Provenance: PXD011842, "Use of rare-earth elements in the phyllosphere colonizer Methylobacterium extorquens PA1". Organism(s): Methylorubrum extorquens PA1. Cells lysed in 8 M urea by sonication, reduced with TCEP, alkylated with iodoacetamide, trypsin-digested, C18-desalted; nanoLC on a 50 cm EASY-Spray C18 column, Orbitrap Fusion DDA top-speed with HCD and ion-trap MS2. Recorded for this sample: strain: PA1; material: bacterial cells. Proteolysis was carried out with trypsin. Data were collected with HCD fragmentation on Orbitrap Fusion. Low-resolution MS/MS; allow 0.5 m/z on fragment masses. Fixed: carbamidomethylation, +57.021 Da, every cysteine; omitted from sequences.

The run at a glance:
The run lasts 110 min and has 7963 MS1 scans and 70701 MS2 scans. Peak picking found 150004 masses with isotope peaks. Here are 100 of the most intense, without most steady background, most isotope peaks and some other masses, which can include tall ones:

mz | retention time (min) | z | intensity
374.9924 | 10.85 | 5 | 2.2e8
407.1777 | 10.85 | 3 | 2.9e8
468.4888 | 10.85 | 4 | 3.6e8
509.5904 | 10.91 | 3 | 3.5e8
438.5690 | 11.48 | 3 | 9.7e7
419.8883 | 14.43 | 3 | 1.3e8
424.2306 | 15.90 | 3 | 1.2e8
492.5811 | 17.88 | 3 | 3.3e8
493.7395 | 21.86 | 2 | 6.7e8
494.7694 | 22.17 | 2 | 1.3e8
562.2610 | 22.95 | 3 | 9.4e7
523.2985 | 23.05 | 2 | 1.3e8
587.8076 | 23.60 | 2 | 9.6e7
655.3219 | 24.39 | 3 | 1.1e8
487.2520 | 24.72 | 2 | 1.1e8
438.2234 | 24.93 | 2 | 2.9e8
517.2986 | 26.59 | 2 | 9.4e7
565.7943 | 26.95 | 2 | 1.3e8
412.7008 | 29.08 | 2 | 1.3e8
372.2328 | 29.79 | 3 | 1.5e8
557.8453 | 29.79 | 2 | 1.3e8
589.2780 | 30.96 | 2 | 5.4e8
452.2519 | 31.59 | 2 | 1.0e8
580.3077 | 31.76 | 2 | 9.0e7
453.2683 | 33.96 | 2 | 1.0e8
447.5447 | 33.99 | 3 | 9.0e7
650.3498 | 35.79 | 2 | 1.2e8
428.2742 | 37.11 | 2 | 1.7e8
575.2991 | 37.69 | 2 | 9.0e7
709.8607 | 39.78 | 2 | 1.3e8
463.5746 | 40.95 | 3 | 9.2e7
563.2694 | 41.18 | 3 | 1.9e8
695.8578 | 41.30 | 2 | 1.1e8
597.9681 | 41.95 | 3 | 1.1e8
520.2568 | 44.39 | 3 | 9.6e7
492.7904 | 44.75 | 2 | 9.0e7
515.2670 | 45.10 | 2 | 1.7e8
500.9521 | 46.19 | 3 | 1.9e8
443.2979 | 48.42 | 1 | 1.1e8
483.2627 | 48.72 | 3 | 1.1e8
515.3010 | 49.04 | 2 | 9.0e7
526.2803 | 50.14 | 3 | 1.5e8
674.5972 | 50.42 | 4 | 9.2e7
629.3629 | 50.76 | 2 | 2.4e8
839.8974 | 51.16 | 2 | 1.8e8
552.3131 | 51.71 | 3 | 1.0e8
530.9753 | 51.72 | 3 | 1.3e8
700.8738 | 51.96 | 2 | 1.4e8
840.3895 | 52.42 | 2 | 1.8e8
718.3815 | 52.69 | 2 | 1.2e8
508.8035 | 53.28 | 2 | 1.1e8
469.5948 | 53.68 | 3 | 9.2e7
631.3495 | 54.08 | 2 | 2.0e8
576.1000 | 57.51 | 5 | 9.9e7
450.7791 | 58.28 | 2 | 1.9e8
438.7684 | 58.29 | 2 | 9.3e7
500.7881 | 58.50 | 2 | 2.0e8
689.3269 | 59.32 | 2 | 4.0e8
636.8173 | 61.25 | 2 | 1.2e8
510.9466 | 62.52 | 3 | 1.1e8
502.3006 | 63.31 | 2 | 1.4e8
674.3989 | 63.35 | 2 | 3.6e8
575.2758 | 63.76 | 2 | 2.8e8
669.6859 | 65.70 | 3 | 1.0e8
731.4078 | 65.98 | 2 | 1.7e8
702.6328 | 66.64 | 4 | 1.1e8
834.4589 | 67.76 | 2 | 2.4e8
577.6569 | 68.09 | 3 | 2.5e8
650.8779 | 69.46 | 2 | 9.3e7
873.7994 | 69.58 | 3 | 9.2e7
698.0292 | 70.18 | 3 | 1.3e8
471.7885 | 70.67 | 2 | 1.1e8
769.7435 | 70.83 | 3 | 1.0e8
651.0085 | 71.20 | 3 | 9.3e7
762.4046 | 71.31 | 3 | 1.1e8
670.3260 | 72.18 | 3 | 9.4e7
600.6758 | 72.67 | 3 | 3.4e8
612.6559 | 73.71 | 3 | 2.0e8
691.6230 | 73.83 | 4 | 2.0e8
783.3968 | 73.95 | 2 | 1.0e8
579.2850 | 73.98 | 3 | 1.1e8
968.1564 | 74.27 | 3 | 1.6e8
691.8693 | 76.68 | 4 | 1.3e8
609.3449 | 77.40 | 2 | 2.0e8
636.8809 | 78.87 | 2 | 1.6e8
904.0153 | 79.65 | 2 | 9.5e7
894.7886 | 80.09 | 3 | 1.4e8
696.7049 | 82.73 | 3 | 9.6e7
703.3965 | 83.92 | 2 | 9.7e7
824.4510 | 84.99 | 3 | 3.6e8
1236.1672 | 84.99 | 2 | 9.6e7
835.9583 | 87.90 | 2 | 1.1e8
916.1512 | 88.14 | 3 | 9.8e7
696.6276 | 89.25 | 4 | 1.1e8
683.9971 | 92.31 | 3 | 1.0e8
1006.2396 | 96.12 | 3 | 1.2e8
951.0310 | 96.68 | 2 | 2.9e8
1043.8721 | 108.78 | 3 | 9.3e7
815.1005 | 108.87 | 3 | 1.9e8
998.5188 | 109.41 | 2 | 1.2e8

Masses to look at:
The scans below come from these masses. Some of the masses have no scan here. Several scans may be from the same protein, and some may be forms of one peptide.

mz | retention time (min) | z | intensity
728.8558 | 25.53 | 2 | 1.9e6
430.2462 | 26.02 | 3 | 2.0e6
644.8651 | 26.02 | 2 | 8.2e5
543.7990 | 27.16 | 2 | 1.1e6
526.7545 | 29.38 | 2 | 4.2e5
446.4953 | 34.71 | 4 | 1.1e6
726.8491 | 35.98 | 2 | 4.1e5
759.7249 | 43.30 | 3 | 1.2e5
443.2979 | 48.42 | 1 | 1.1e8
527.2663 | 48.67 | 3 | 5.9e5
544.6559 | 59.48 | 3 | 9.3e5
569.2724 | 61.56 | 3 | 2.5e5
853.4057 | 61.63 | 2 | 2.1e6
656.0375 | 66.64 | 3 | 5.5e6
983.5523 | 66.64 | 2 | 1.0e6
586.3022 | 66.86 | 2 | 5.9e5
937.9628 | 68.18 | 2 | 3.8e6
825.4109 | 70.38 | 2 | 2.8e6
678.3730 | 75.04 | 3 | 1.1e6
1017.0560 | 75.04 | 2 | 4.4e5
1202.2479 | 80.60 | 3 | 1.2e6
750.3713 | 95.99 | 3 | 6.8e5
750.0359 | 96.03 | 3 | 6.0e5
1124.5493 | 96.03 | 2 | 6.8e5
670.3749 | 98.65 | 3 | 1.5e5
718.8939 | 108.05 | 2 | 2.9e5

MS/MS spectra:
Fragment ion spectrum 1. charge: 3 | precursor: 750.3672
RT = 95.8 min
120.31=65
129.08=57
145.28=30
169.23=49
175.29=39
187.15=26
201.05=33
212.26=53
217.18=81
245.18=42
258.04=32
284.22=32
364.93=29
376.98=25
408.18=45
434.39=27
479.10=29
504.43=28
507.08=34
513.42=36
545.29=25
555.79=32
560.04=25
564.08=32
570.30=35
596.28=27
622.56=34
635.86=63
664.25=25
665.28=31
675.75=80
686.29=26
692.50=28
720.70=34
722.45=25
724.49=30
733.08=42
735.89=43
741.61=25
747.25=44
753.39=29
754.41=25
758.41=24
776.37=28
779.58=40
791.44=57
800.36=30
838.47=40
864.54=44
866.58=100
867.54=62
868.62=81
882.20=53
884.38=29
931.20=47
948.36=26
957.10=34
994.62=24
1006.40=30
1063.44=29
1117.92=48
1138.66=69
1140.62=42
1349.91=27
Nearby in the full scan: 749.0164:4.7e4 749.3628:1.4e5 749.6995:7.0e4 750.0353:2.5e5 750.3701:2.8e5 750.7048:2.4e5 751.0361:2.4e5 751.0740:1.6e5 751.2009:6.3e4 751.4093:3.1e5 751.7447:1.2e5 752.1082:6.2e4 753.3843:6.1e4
Assignment: MLGSPPVAIIMGSQ[Deamidated]SDWATMR, 0.30; or MLGSPPVAIIMGSQSDWATMR as its M+1 isotope, 0.20
Peak labels, assuming the first:
* 866.58 = y7 or b9
* 217.18 = a2
* 635.86 = y11^2
* 931.20 = y17^2
* 735.89 = b15^2
* 245.18 = b2
* 779.58 = y6
* 175.29 = y1
* 570.30 = y10^2
* 555.79 = b11^2
* 753.39 = b8
* 692.50 = y12^2 or b14^2

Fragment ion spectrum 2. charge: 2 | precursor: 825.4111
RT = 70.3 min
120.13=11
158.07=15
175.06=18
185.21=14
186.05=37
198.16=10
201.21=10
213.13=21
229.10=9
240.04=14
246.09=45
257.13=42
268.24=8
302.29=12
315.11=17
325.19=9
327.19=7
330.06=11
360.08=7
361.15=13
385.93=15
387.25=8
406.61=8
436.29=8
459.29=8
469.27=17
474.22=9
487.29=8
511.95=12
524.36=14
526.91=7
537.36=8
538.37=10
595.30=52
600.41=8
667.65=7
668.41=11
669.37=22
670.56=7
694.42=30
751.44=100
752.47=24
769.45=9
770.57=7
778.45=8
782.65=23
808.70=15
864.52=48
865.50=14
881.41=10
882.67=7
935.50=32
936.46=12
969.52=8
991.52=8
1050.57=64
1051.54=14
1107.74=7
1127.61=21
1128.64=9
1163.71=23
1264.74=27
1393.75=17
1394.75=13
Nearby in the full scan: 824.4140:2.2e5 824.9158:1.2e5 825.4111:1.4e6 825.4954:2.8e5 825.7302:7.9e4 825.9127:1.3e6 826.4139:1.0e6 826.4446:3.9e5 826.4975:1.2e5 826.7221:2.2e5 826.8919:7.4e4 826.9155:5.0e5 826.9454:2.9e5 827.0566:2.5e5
Assignment: NAAETLDALGVAYDAR, 0.99
Peak labels:
* 751.44 = y7
* 1050.57 = y10
* 595.30 = y5
* 864.52 = y8
* 246.09 = y2
* 257.13 = b3
* 186.05 = b2
* 935.50 = y9
* 694.42 = y6
* 1264.74 = y12
* 752.47 = y7 iso1
* 1163.71 = y11
* 175.06 = y1
* 469.27 = b5-H2O
* 1393.75 = y13
* 158.07 = a2 or y1-NH3
* 524.36 = y4
* 865.50 = y8 iso1
* 1051.54 = y10 iso1
* 240.04 = b3-NH3
* 361.15 = y3
* 1394.75 = y13 iso1
* 936.46 = y9 iso1
* 881.41 = b9-H2O
* 229.10 = a3 or y2-NH3
* 769.45 = b8-NH3
* 487.29 = b5
* 459.29 = a5
* 600.41 = b6

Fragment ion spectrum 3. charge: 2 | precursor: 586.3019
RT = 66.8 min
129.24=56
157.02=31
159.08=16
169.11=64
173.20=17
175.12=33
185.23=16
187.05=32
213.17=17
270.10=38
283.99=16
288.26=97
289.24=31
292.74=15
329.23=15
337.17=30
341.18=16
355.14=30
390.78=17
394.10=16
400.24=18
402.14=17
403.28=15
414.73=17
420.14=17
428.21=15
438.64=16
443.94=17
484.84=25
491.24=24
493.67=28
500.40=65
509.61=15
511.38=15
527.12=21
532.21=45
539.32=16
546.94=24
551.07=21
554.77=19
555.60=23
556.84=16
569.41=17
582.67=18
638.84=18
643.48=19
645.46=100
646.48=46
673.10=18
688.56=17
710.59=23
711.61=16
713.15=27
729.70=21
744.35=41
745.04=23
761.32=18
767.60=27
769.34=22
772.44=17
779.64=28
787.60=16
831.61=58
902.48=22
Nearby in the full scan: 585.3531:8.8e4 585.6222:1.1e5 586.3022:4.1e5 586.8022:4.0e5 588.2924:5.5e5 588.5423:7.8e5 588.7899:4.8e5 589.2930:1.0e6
Assignment: GDPASVLEDLR, 0.99
Peak labels:
* 645.46 = y5
* 288.26 = y2
* 500.40 = y9^2
* 831.61 = y7
* 646.48 = y5 iso1
* 532.21 = y4
* 744.35 = y6
* 270.10 = b3
* 175.12 = y1
* 157.02 = y1-H2O
* 902.48 = y8
* 769.34 = b8
* 527.12 = b6
* 173.20 = b2
* 341.18 = b4
* 428.21 = b5

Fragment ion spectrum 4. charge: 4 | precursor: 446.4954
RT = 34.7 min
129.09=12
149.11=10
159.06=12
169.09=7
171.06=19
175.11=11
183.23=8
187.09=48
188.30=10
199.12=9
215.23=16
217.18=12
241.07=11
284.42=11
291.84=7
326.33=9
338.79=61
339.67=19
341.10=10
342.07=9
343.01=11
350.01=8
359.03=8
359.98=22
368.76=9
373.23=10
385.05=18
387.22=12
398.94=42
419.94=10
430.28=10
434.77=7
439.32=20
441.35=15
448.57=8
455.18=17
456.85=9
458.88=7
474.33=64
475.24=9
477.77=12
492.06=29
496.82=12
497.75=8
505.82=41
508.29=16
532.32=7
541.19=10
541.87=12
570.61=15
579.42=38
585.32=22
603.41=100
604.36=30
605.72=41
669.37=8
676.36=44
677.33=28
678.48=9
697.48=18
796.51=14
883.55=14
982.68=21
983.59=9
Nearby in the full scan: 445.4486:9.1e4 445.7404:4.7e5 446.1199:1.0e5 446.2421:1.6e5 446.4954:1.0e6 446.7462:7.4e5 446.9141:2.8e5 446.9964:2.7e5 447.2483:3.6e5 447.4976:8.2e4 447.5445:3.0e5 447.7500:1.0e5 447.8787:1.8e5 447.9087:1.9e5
Assignment: KKDPEVVVDAVETRPT, 0.99
Peak labels:
* 603.41 = y5
* 474.33 = y4
* 187.09 = b3^2 or y3^2
* 398.94 = b7^2
* 505.82 = b9^2
* 604.36 = y5 iso1
* 697.48 = b6
* 796.51 = b7
* 129.09 = b2^2
* 217.18 = y2
* 373.23 = y3
* 199.12 = y2-H2O
* 475.24 = y4 iso1
* 448.57 = b8^2
* 532.32 = b10-H2O^2

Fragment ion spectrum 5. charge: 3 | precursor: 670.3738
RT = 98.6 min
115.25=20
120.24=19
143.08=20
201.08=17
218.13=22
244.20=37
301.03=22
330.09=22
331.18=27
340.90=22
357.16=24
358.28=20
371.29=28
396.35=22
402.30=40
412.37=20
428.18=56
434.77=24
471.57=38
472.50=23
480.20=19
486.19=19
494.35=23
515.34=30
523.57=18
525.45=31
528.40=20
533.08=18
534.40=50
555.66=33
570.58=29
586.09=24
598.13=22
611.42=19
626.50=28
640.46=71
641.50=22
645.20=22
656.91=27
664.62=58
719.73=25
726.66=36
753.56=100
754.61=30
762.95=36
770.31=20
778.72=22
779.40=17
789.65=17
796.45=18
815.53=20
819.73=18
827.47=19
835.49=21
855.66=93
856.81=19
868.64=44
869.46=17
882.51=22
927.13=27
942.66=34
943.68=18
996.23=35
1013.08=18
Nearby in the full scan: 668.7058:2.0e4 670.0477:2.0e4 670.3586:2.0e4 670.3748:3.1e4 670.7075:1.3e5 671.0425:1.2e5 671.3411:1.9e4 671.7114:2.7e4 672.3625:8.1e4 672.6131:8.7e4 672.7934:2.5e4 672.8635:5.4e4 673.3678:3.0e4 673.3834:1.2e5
Assignment: [Carbamyl]-VIRDLLDQASPDQIALAK, 0.85
Peak labels:
* 753.56 = b6
* 855.66 = y8
* 640.46 = b5
* 664.62 = prec-H2O^3
* 534.40 = b9^2
* 868.64 = b7
* 402.30 = y4
* 471.57 = y9^2
* 942.66 = y9
* 525.45 = b9-H2O^2
* 754.61 = b6 iso1
* 515.34 = y5
* 626.50 = b11^2 or y6-NH3
* 331.18 = y3
* 434.77 = b7^2
* 641.50 = b5 iso1
* 218.13 = y2
* 143.08 = b1
* 115.25 = a1
* 412.37 = b3
* 856.81 = y8 iso1
* 943.68 = y9 iso1
* 869.46 = b7 iso1

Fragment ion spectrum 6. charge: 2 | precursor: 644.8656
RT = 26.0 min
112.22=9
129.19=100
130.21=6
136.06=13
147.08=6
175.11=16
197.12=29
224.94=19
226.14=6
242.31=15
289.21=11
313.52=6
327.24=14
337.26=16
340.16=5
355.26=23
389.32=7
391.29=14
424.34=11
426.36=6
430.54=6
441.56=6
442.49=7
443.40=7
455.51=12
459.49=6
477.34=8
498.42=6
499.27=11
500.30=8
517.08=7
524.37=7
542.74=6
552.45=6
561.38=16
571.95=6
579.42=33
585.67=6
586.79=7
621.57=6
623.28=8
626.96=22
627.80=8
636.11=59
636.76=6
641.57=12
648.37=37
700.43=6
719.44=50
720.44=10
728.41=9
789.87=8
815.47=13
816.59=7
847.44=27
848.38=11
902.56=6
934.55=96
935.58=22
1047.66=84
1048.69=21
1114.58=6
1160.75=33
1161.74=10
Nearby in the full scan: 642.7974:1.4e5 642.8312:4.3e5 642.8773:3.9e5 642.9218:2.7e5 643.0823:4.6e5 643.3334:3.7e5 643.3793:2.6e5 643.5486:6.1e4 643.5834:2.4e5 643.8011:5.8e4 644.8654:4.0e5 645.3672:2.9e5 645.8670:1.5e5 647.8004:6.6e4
Assignment: KLLSQASGLSER, 0.99
Peak labels:
* 934.55 = y9
* 1047.66 = y10
* 636.11 = prec-H2O^2
* 719.44 = y7
* 648.37 = y6
* 1160.75 = y11
* 847.44 = y8
* 355.26 = b3
* 935.58 = y9 iso1
* 1048.69 = y10 iso1
* 175.11 = y1
* 337.26 = b3-H2O
* 561.38 = y5
* 242.31 = b2
* 391.29 = y3
* 327.24 = a3
* 641.57 = b6
* 424.34 = b4-H2O
* 848.38 = y8 iso1
* 720.44 = y7 iso1
* 1161.74 = y11 iso1
* 728.41 = b7
* 524.37 = y10^2
* 442.49 = b4
* 552.45 = b5-H2O
* 571.95 = y11-H2O^2
* 1114.58 = b11
* 700.43 = a7

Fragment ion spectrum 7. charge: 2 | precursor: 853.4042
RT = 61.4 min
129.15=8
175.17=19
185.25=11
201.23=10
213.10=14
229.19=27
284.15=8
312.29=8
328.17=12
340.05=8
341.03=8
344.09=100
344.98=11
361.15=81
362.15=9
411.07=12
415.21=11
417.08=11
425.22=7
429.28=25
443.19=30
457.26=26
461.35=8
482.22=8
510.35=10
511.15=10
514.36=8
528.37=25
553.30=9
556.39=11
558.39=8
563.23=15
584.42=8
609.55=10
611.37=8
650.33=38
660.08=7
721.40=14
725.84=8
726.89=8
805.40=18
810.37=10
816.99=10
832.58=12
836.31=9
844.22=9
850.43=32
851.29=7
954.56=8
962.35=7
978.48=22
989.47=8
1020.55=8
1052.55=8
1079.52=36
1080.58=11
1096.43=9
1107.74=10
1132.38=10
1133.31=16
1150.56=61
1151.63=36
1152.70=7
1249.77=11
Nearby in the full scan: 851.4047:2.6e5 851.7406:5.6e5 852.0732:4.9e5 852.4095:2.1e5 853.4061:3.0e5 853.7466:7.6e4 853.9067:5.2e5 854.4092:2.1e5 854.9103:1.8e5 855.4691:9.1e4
Assignment: LDDLVATQEASSDWR, 0.99
Peak labels:
* 344.09 = b3
* 361.15 = y2
* 1150.56 = y10
* 650.33 = y5
* 1151.63 = y10 iso1
* 1079.52 = y9
* 850.43 = y7
* 229.19 = b2
* 457.26 = b4
* 429.28 = a4
* 528.37 = a5
* 978.48 = y8
* 175.17 = y1
* 563.23 = y4
* 721.40 = y6
* 556.39 = b5
* 1080.58 = y9 iso1
* 1249.77 = y11
* 201.23 = a2
* 362.15 = y2 iso1
* 851.29 = y7 iso1

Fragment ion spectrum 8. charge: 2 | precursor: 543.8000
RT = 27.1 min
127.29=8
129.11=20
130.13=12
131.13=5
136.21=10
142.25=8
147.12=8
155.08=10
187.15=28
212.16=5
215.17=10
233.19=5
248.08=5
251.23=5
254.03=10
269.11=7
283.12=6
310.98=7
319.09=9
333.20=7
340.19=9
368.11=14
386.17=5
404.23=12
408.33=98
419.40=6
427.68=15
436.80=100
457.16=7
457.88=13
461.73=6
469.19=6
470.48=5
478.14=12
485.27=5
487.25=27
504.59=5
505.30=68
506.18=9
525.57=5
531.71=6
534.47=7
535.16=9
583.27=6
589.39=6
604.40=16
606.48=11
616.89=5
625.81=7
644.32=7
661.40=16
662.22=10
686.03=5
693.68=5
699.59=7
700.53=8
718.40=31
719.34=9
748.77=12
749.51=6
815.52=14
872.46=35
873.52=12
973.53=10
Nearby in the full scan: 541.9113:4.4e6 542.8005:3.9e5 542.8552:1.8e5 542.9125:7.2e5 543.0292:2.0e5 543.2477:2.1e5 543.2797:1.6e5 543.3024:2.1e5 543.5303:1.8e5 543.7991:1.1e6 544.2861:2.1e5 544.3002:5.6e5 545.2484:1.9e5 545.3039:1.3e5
Assignment: ITGPGGVTASAR, 0.99
Peak labels:
* 436.80 = y10^2
* 408.33 = y9^2 or b5-H2O
* 505.30 = y5
* 872.46 = y10
* 718.40 = y8
* 187.15 = a2
* 487.25 = y5-H2O or y11^2
* 661.40 = y7
* 604.40 = y6
* 815.52 = y9
* 873.52 = y10 iso1
* 404.23 = y4
* 215.17 = b2
* 973.53 = y11
* 506.18 = y5 iso1
* 535.16 = prec-H2O^2
* 719.34 = y8 iso1
* 700.53 = y8-H2O
* 333.20 = y3
* 644.32 = y7-NH3
* 386.17 = y4-H2O

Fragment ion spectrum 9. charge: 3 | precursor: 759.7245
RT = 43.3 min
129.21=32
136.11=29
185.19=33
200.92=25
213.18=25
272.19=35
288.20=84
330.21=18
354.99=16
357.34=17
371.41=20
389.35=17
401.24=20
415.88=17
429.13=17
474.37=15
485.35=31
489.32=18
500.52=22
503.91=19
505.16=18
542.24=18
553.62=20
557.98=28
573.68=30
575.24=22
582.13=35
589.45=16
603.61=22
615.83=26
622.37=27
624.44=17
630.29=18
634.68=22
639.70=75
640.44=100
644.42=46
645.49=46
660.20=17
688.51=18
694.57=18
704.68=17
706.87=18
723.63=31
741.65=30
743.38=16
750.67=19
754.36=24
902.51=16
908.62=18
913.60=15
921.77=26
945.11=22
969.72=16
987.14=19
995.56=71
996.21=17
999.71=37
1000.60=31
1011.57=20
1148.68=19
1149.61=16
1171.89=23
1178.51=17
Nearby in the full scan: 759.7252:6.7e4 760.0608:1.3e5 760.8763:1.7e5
Relative to scan 3, this peptide measures about 1105.56 Da heavier. The peaks in common include scan 3's y2, y8 and y9^2.
Assignment: VRDQGHVEGKGDPASVLEDLR, 0.99
Peak labels:
* 288.20 = y2
* 639.70 = b12^2
* 995.56 = b19^2
* 999.71 = y9
* 557.98 = y10^2
* 921.77 = b8
* 1171.89 = y11
* 500.52 = y9^2
* 371.41 = b3
* 1011.57 = y19^2
* 688.51 = b13^2
* 743.38 = y14^2
* 902.51 = y8

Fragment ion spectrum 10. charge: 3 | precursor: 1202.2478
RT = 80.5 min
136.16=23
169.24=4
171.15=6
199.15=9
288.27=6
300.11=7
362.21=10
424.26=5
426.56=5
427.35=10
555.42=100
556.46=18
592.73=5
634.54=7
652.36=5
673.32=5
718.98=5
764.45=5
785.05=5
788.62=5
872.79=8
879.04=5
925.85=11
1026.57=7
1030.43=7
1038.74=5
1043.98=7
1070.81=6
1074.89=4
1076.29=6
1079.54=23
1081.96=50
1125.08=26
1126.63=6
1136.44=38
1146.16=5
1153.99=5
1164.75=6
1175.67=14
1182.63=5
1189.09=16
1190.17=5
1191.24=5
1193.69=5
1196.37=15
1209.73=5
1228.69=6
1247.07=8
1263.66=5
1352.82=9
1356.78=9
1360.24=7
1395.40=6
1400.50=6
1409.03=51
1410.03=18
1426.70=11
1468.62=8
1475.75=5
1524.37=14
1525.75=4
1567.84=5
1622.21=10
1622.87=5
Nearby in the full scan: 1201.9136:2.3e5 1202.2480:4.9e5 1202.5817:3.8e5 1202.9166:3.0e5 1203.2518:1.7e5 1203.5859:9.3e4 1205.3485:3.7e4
Assignment: TPYPVDDPNIDEPRGPGSEPDYLPGGPTDPGIRL as its M+1 isotope, 0.80
Peak labels:
* 555.42 = y5
* 1409.03 = y27^2
* 1081.96 = y31^3
* 1079.54 = y11
* 136.16 = imm Y
* 556.46 = y5 iso1
* 1189.09 = y23^2
* 1196.37 = prec-H2O^3
* 1175.67 = y12-NH3
* 925.85 = y9
* 362.21 = b3
* 1622.21 = y31^2
* 199.15 = b2
* 1356.78 = b12
* 1247.07 = y24^2
* 171.15 = a2
* 1076.29 = y21^2
* 288.27 = y2
* 673.32 = b6
* 1567.84 = y15
* 1209.73 = b11-H2O
* 652.36 = y6-H2O

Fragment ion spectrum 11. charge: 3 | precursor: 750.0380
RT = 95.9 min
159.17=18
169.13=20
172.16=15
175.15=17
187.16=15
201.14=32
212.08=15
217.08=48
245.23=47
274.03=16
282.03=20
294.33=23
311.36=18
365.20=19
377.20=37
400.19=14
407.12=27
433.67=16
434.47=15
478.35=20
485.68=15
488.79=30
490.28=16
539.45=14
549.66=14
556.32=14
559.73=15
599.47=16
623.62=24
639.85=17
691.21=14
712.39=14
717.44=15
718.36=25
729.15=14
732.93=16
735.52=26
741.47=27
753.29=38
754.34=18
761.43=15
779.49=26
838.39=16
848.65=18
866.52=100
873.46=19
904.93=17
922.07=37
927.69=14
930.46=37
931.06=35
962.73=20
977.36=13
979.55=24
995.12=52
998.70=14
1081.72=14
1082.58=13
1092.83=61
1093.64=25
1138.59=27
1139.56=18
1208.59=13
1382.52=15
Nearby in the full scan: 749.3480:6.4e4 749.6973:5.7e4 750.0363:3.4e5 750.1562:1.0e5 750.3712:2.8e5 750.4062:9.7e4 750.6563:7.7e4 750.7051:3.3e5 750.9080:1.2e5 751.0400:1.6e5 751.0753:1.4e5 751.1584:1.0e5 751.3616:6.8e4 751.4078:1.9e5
Assignment: MLGSPPVAIIMGSQSDWATMR, 0.99
Peak labels:
* 866.52 = y7 or b9
* 217.08 = a2
* 245.23 = b2
* 753.29 = b8
* 930.46 = y17^2
* 1138.59 = y10
* 407.12 = y3
* 779.49 = y6
* 735.52 = b15^2 or b8-H2O
* 979.55 = b10
* 478.35 = y4
* 754.34 = b8 iso1
* 1139.56 = y10 iso1
* 159.17 = imm W
* 175.15 = y1
* 490.28 = b10^2
* 761.43 = y6-H2O
* 1081.72 = y9

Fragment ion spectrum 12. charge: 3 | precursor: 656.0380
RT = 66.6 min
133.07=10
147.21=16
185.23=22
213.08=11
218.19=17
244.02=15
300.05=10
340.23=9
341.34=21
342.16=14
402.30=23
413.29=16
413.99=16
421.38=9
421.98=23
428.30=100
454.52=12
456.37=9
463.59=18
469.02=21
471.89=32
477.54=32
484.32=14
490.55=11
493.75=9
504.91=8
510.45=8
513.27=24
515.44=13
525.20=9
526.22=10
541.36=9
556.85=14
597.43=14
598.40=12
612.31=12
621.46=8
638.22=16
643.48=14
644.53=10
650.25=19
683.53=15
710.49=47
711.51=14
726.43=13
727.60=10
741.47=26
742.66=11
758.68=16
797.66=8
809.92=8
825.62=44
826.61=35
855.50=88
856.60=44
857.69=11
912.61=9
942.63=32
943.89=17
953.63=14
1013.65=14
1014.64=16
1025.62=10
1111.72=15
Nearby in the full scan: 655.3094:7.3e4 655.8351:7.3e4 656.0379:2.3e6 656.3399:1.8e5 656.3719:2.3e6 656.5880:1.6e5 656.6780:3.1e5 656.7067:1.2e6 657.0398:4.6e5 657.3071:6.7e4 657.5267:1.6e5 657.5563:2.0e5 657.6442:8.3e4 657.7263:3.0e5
Against scan 5, the neutral mass is about 43.01 Da lighter. Recurring here: scan 5's y2, y4, y5, y8, y9 and y9^2. Shifted by that mass, divided by the ion's charge: scan 5's b5 to 597.43, b6 to 710.49, b7 to 825.62, b7^2 to 413.29.
Assignment: VIRDLLDQASPDQIALAK, 0.99
Peak labels:
* 428.30 = y8^2
* 855.50 = y8
* 710.49 = b6
* 825.62 = b7
* 856.60 = y8 iso1
* 942.63 = y9
* 477.54 = b8^2
* 471.89 = y9^2
* 741.47 = y7-NH3
* 402.30 = y4
* 185.23 = a2 or b3^2
* 341.34 = a3
* 650.25 = prec-H2O^3
* 218.19 = y2
* 413.29 = b7^2
* 147.21 = y1
* 1111.72 = b10
* 1013.65 = y10
* 597.43 = b5
* 643.48 = y6
* 484.32 = b4
* 953.63 = b8
* 711.51 = b6 iso1
* 726.43 = b13^2
* 515.44 = y5
* 742.66 = y7-NH3 iso1
* 456.37 = a4

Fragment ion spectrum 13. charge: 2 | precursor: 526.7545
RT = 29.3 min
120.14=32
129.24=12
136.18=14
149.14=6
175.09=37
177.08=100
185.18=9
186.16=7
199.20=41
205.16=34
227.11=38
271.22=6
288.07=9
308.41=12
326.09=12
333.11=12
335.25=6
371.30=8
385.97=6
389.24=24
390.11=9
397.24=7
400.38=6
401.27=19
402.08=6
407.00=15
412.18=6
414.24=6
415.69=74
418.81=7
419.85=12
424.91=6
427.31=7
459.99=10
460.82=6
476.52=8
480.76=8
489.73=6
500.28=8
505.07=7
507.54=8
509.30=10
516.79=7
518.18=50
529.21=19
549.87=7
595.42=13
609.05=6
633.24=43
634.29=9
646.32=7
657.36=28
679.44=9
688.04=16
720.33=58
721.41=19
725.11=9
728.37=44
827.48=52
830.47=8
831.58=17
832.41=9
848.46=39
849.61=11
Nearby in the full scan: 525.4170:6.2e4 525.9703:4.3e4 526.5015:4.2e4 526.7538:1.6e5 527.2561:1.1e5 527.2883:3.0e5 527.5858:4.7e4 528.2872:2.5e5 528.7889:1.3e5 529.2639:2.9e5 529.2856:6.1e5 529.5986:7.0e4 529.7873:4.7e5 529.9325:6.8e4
Assignment: GFQSDETLR, 0.99
Peak labels:
* 177.08 = a2
* 720.33 = y6
* 633.24 = y5
* 848.46 = y7
* 175.09 = y1
* 205.16 = b2
* 120.14 = imm F
* 389.24 = y3
* 721.41 = y6 iso1
* 333.11 = b3
* 849.61 = y7 iso1
* 634.29 = y5 iso1
* 390.11 = y3 iso1
* 288.07 = y2
* 830.47 = y7-H2O
* 500.28 = y4-H2O
* 371.30 = y3-H2O
* 646.32 = b6-H2O
* 424.91 = y7^2
* 271.22 = y2-NH3

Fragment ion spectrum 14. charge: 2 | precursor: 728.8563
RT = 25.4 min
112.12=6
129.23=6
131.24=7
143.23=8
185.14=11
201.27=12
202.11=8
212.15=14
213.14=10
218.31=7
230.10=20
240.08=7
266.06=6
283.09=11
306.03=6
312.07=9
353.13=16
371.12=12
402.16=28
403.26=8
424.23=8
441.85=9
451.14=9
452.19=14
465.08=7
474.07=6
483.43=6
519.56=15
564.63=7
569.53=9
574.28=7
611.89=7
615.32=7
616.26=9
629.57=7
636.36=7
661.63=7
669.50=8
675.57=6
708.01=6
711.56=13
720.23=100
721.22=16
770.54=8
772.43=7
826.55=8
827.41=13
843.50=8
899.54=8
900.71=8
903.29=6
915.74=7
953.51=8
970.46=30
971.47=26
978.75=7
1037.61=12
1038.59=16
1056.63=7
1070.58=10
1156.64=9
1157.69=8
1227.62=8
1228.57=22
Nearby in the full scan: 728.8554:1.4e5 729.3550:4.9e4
Assignment: QTASVAERPDPSQA, 0.99
Peak labels:
* 720.23 = prec-H2O^2
* 970.46 = y9
* 402.16 = y4
* 230.10 = b2
* 1038.59 = b10-NH3
* 212.15 = b2-H2O
* 1037.61 = b10-H2O
* 371.12 = b4-NH3
* 283.09 = b3-H2O
* 1156.64 = y11
* 899.54 = y8
* 1157.69 = y11 iso1
* 843.50 = b8
* 770.54 = y7
* 669.50 = b7-H2O
* 1227.62 = y12
* 403.26 = y4 iso1
* 953.51 = y9-NH3
* 826.55 = b8-NH3
* 218.31 = y2

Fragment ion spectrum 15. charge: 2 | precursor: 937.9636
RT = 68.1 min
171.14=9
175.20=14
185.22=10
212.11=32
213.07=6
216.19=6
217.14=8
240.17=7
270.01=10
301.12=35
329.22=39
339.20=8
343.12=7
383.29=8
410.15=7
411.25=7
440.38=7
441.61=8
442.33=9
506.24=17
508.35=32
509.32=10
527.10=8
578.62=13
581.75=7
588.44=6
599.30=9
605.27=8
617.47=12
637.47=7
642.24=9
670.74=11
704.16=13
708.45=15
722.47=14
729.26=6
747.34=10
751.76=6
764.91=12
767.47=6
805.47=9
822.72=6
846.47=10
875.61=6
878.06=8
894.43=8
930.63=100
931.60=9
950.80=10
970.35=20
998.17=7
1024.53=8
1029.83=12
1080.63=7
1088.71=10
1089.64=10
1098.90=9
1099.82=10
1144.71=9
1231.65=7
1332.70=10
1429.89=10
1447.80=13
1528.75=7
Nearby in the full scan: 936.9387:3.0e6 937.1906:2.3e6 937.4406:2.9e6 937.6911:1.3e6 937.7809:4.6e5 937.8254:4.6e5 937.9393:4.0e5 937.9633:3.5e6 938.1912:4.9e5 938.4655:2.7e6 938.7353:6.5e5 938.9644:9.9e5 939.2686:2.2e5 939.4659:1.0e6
Assignment: ASAVVDTSDVPVEVMAER, 0.99
Peak labels:
* 930.63 = y8
* 329.22 = b4
* 301.12 = a4
* 212.11 = b3-H2O
* 506.24 = y4
* 175.20 = y1
* 1447.80 = y13
* 1029.83 = y9
* 1332.70 = y12
* 846.47 = b9
* 1144.71 = y10
* 931.60 = y8 iso1
* 605.27 = y5
* 1024.53 = b11-H2O
* 411.25 = b5-NH3
* 1231.65 = y11
* 410.15 = b5-H2O
* 1528.75 = y14-H2O
* 588.44 = y5-NH3

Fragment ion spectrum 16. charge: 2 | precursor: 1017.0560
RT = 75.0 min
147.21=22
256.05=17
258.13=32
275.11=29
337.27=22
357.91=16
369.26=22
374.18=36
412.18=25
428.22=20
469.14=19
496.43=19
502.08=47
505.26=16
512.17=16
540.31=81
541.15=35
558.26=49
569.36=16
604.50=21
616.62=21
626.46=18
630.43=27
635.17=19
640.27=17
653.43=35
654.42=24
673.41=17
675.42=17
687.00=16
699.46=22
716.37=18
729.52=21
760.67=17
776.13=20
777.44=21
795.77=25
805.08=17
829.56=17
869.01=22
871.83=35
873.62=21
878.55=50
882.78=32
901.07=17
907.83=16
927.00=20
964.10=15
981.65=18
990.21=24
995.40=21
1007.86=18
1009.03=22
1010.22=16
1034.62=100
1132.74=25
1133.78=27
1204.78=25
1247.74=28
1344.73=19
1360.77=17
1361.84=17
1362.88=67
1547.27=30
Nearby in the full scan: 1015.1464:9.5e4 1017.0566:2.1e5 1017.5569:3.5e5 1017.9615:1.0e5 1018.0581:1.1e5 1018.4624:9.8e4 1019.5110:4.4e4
Assignment: GLSQTALGTAVGVTFQQVQK, 0.99
Peak labels:
* 1034.62 = y9
* 540.31 = b6-H2O
* 1362.88 = y13
* 878.55 = y7
* 558.26 = b6
* 502.08 = y4
* 374.18 = y3
* 653.43 = b7-H2O or y12^2
* 541.15 = b6-H2O iso1
* 258.13 = b3
* 1547.27 = y15
* 275.11 = y2
* 1133.78 = y10
* 630.43 = y5
* 1204.78 = y11
* 147.21 = y1
* 369.26 = b4-NH3
* 777.44 = y6
* 469.14 = b5-H2O
* 1344.73 = y13-H2O
* 981.65 = b11-H2O
* 829.56 = b9

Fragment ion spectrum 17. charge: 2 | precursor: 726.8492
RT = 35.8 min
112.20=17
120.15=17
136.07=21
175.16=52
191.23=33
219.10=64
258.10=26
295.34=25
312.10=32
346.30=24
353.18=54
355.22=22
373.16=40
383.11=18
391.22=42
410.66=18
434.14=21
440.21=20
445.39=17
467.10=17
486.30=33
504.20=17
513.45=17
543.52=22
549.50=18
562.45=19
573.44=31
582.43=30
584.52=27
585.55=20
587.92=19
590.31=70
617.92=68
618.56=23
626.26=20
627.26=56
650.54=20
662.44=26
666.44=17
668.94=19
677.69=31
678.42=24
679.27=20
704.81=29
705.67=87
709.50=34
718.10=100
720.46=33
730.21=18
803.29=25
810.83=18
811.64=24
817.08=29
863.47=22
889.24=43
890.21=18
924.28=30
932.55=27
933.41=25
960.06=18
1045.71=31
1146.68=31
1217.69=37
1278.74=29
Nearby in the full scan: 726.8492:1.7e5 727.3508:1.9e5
Assignment: AFATIEDDQMRR, 0.99
Peak labels:
* 718.10 = prec-H2O^2
* 590.31 = y4
* 617.92 = y10^2
* 219.10 = b2
* 175.16 = y1
* 391.22 = b4
* 373.16 = b4-H2O
* 486.30 = b5-H2O
* 191.23 = a2
* 582.43 = y9^2
* 1278.74 = b11
* 863.47 = b8
* 410.66 = y6^2
* 504.20 = b5
* 120.15 = imm F

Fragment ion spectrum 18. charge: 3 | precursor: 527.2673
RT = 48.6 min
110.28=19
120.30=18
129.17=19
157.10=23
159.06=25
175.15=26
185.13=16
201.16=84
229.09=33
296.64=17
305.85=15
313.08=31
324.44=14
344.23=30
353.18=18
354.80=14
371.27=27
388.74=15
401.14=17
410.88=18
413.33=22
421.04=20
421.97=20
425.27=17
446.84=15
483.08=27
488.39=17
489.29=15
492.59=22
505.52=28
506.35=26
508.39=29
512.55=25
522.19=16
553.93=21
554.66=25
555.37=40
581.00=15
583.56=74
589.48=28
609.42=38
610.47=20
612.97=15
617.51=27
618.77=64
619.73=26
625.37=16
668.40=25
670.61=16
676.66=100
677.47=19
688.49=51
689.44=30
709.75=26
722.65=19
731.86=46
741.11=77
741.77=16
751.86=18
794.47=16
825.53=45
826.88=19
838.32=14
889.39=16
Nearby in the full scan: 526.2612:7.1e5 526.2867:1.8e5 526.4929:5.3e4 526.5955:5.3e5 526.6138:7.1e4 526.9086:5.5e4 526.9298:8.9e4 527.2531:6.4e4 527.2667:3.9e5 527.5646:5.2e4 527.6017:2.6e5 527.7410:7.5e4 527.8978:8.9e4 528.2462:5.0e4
Assignment: VEDAGPWHAELVTR, 0.99
Peak labels:
* 676.66 = y12^2
* 201.16 = a2
* 741.11 = y13^2
* 583.56 = y10^2
* 618.77 = y11^2
* 688.49 = y6
* 825.53 = y7
* 229.09 = b2
* 344.23 = b3
* 617.51 = y5
* 175.15 = y1
* 159.06 = imm W
* 110.28 = imm H
* 488.39 = y4
* 446.84 = b8^2

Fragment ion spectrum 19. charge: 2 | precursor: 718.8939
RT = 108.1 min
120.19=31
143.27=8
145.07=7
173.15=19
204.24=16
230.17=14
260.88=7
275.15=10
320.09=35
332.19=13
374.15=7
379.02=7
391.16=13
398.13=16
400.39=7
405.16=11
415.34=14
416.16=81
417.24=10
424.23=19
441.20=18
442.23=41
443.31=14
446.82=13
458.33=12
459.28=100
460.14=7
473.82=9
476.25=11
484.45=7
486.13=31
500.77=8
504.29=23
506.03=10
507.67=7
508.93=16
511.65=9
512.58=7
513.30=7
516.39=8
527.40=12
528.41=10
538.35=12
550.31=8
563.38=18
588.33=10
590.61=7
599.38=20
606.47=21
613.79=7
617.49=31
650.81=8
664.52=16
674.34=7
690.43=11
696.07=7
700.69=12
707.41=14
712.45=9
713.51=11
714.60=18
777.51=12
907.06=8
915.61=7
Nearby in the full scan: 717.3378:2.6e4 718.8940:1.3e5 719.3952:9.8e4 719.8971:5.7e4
Assignment: no reliable match

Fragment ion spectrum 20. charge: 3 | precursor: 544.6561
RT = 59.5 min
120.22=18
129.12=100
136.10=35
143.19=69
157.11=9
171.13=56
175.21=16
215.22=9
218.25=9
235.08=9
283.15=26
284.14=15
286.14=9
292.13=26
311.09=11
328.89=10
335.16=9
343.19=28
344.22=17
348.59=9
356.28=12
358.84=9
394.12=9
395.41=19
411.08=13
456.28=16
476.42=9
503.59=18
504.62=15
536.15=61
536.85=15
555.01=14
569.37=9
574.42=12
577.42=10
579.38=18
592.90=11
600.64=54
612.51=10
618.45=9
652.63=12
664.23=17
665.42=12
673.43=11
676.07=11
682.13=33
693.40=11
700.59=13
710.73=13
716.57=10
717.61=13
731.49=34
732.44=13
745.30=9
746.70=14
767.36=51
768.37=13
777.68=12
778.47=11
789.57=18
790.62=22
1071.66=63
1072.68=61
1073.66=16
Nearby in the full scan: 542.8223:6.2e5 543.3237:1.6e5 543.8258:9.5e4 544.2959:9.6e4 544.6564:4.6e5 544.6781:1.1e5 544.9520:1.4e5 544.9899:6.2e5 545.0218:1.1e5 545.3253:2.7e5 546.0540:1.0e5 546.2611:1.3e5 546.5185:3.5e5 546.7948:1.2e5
Assignment: VAVYKPGQPLFTLAK, 0.99
Peak labels:
* 129.12 = y1-H2O
* 143.19 = a2
* 1071.66 = y10
* 536.15 = y10^2
* 171.13 = b2
* 600.64 = y11^2
* 767.36 = y14^2
* 136.10 = imm Y
* 731.49 = y13^2
* 682.13 = y12^2
* 395.41 = y7^2
* 579.38 = y5
* 789.57 = y7
* 120.22 = imm F
* 218.25 = y2

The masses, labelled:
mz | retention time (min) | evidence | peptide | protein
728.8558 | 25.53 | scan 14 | QTASVAERPDPSQA | purE
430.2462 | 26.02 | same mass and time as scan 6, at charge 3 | KLLSQASGLSER | aroK
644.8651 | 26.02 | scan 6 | KLLSQASGLSER | aroK
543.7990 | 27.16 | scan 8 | ITGPGGVTASAR | Uncharacterized protein (A0A2N9AQB6)
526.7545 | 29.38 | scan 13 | GFQSDETLR | Serine/threonine protein kinase (A0AAX3WKK9)
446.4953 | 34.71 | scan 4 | KKDPEVVVDAVETRPT | Transcriptional regulator (A0A1S1P7Y4)
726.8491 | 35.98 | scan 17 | AFATIEDDQMRR | Transcriptional regulator (A0A1S1P7Y4)
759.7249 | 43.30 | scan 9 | VRDQGHVEGKGDPASVLEDLR | aroK
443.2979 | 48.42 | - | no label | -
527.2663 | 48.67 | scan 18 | VEDAGPWHAELVTR | Uncharacterized protein (A0A2N9AQB6)
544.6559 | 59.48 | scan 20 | VAVYKPGQPLFTLAK | Serine/threonine protein kinase (A0AAX3WKK9)
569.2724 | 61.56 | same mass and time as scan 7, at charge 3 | LDDLVATQEASSDWR | aroK
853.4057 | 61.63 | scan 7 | LDDLVATQEASSDWR | aroK
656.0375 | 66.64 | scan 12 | VIRDLLDQASPDQIALAK | aroK
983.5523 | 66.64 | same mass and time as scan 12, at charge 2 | VIRDLLDQASPDQIALAK | aroK
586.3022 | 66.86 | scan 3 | GDPASVLEDLR | aroK
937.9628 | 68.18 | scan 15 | ASAVVDTSDVPVEVMAER | aroK
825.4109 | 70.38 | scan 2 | NAAETLDALGVAYDAR | purE
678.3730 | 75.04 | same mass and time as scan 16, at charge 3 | GLSQTALGTAVGVTFQQVQK | Transcriptional regulator (A0A1S1P7Y4)
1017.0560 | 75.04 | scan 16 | GLSQTALGTAVGVTFQQVQK | Transcriptional regulator (A0A1S1P7Y4)
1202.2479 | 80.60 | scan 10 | TPYPVDDPNIDEPRGPGSEPDYLPGGPTDPGIRL as its M+1 isotope (uncertain) | Uncharacterized protein (A0A1P8QK80), if the peptide is right
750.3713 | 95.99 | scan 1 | MLGSPPVAIIMGSQ[Deamidated]SDWATMR (only a guess) | purE, if the peptide is right
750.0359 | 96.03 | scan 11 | MLGSPPVAIIMGSQSDWATMR | purE
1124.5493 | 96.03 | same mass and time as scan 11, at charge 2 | MLGSPPVAIIMGSQSDWATMR | purE
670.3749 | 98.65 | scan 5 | [Carbamyl]-VIRDLLDQASPDQIALAK | aroK
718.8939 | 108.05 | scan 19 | no label | -

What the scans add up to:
- Scans 2, 11 and 14: 3 peptides of N5-carboxyaminoimidazole ribonucleotide mutase (purE, A0A2N9AT94, Methylorubrum extorquens). These scans cover residues 6-42 and 157-170 of its 170 residues. Scan 1 may belong here too.
- Scans 3, 5, 6, 7, 9, 12 and 15: 6 peptides of Shikimate kinase (aroK, A0A2N9ASR7, Methylorubrum extorquens). These scans cover residues 47-58, 86-118, 244-264 and 277-294 of its 315 residues.
- Scans 4, 16 and 17: 3 peptides of Transcriptional regulator (BK022_06185, A0A1S1P7Y4, Methylorubrum extorquens). These scans cover residues 25-44, 101-112 and 127-142 of its 142 residues.
- Scans 8 and 18: 2 peptides of Uncharacterized protein (TK0001_2953, A0A2N9AQB6, Methylorubrum extorquens). These scans cover residues 36-49 and 112-123 of its 125 residues.
- Scans 13 and 20: 2 peptides of Serine/threonine protein kinase (KEC54_10525, A0AAX3WKK9, Methylorubrum extorquens). These scans cover residues 83-91 and 119-133 of its 162 residues.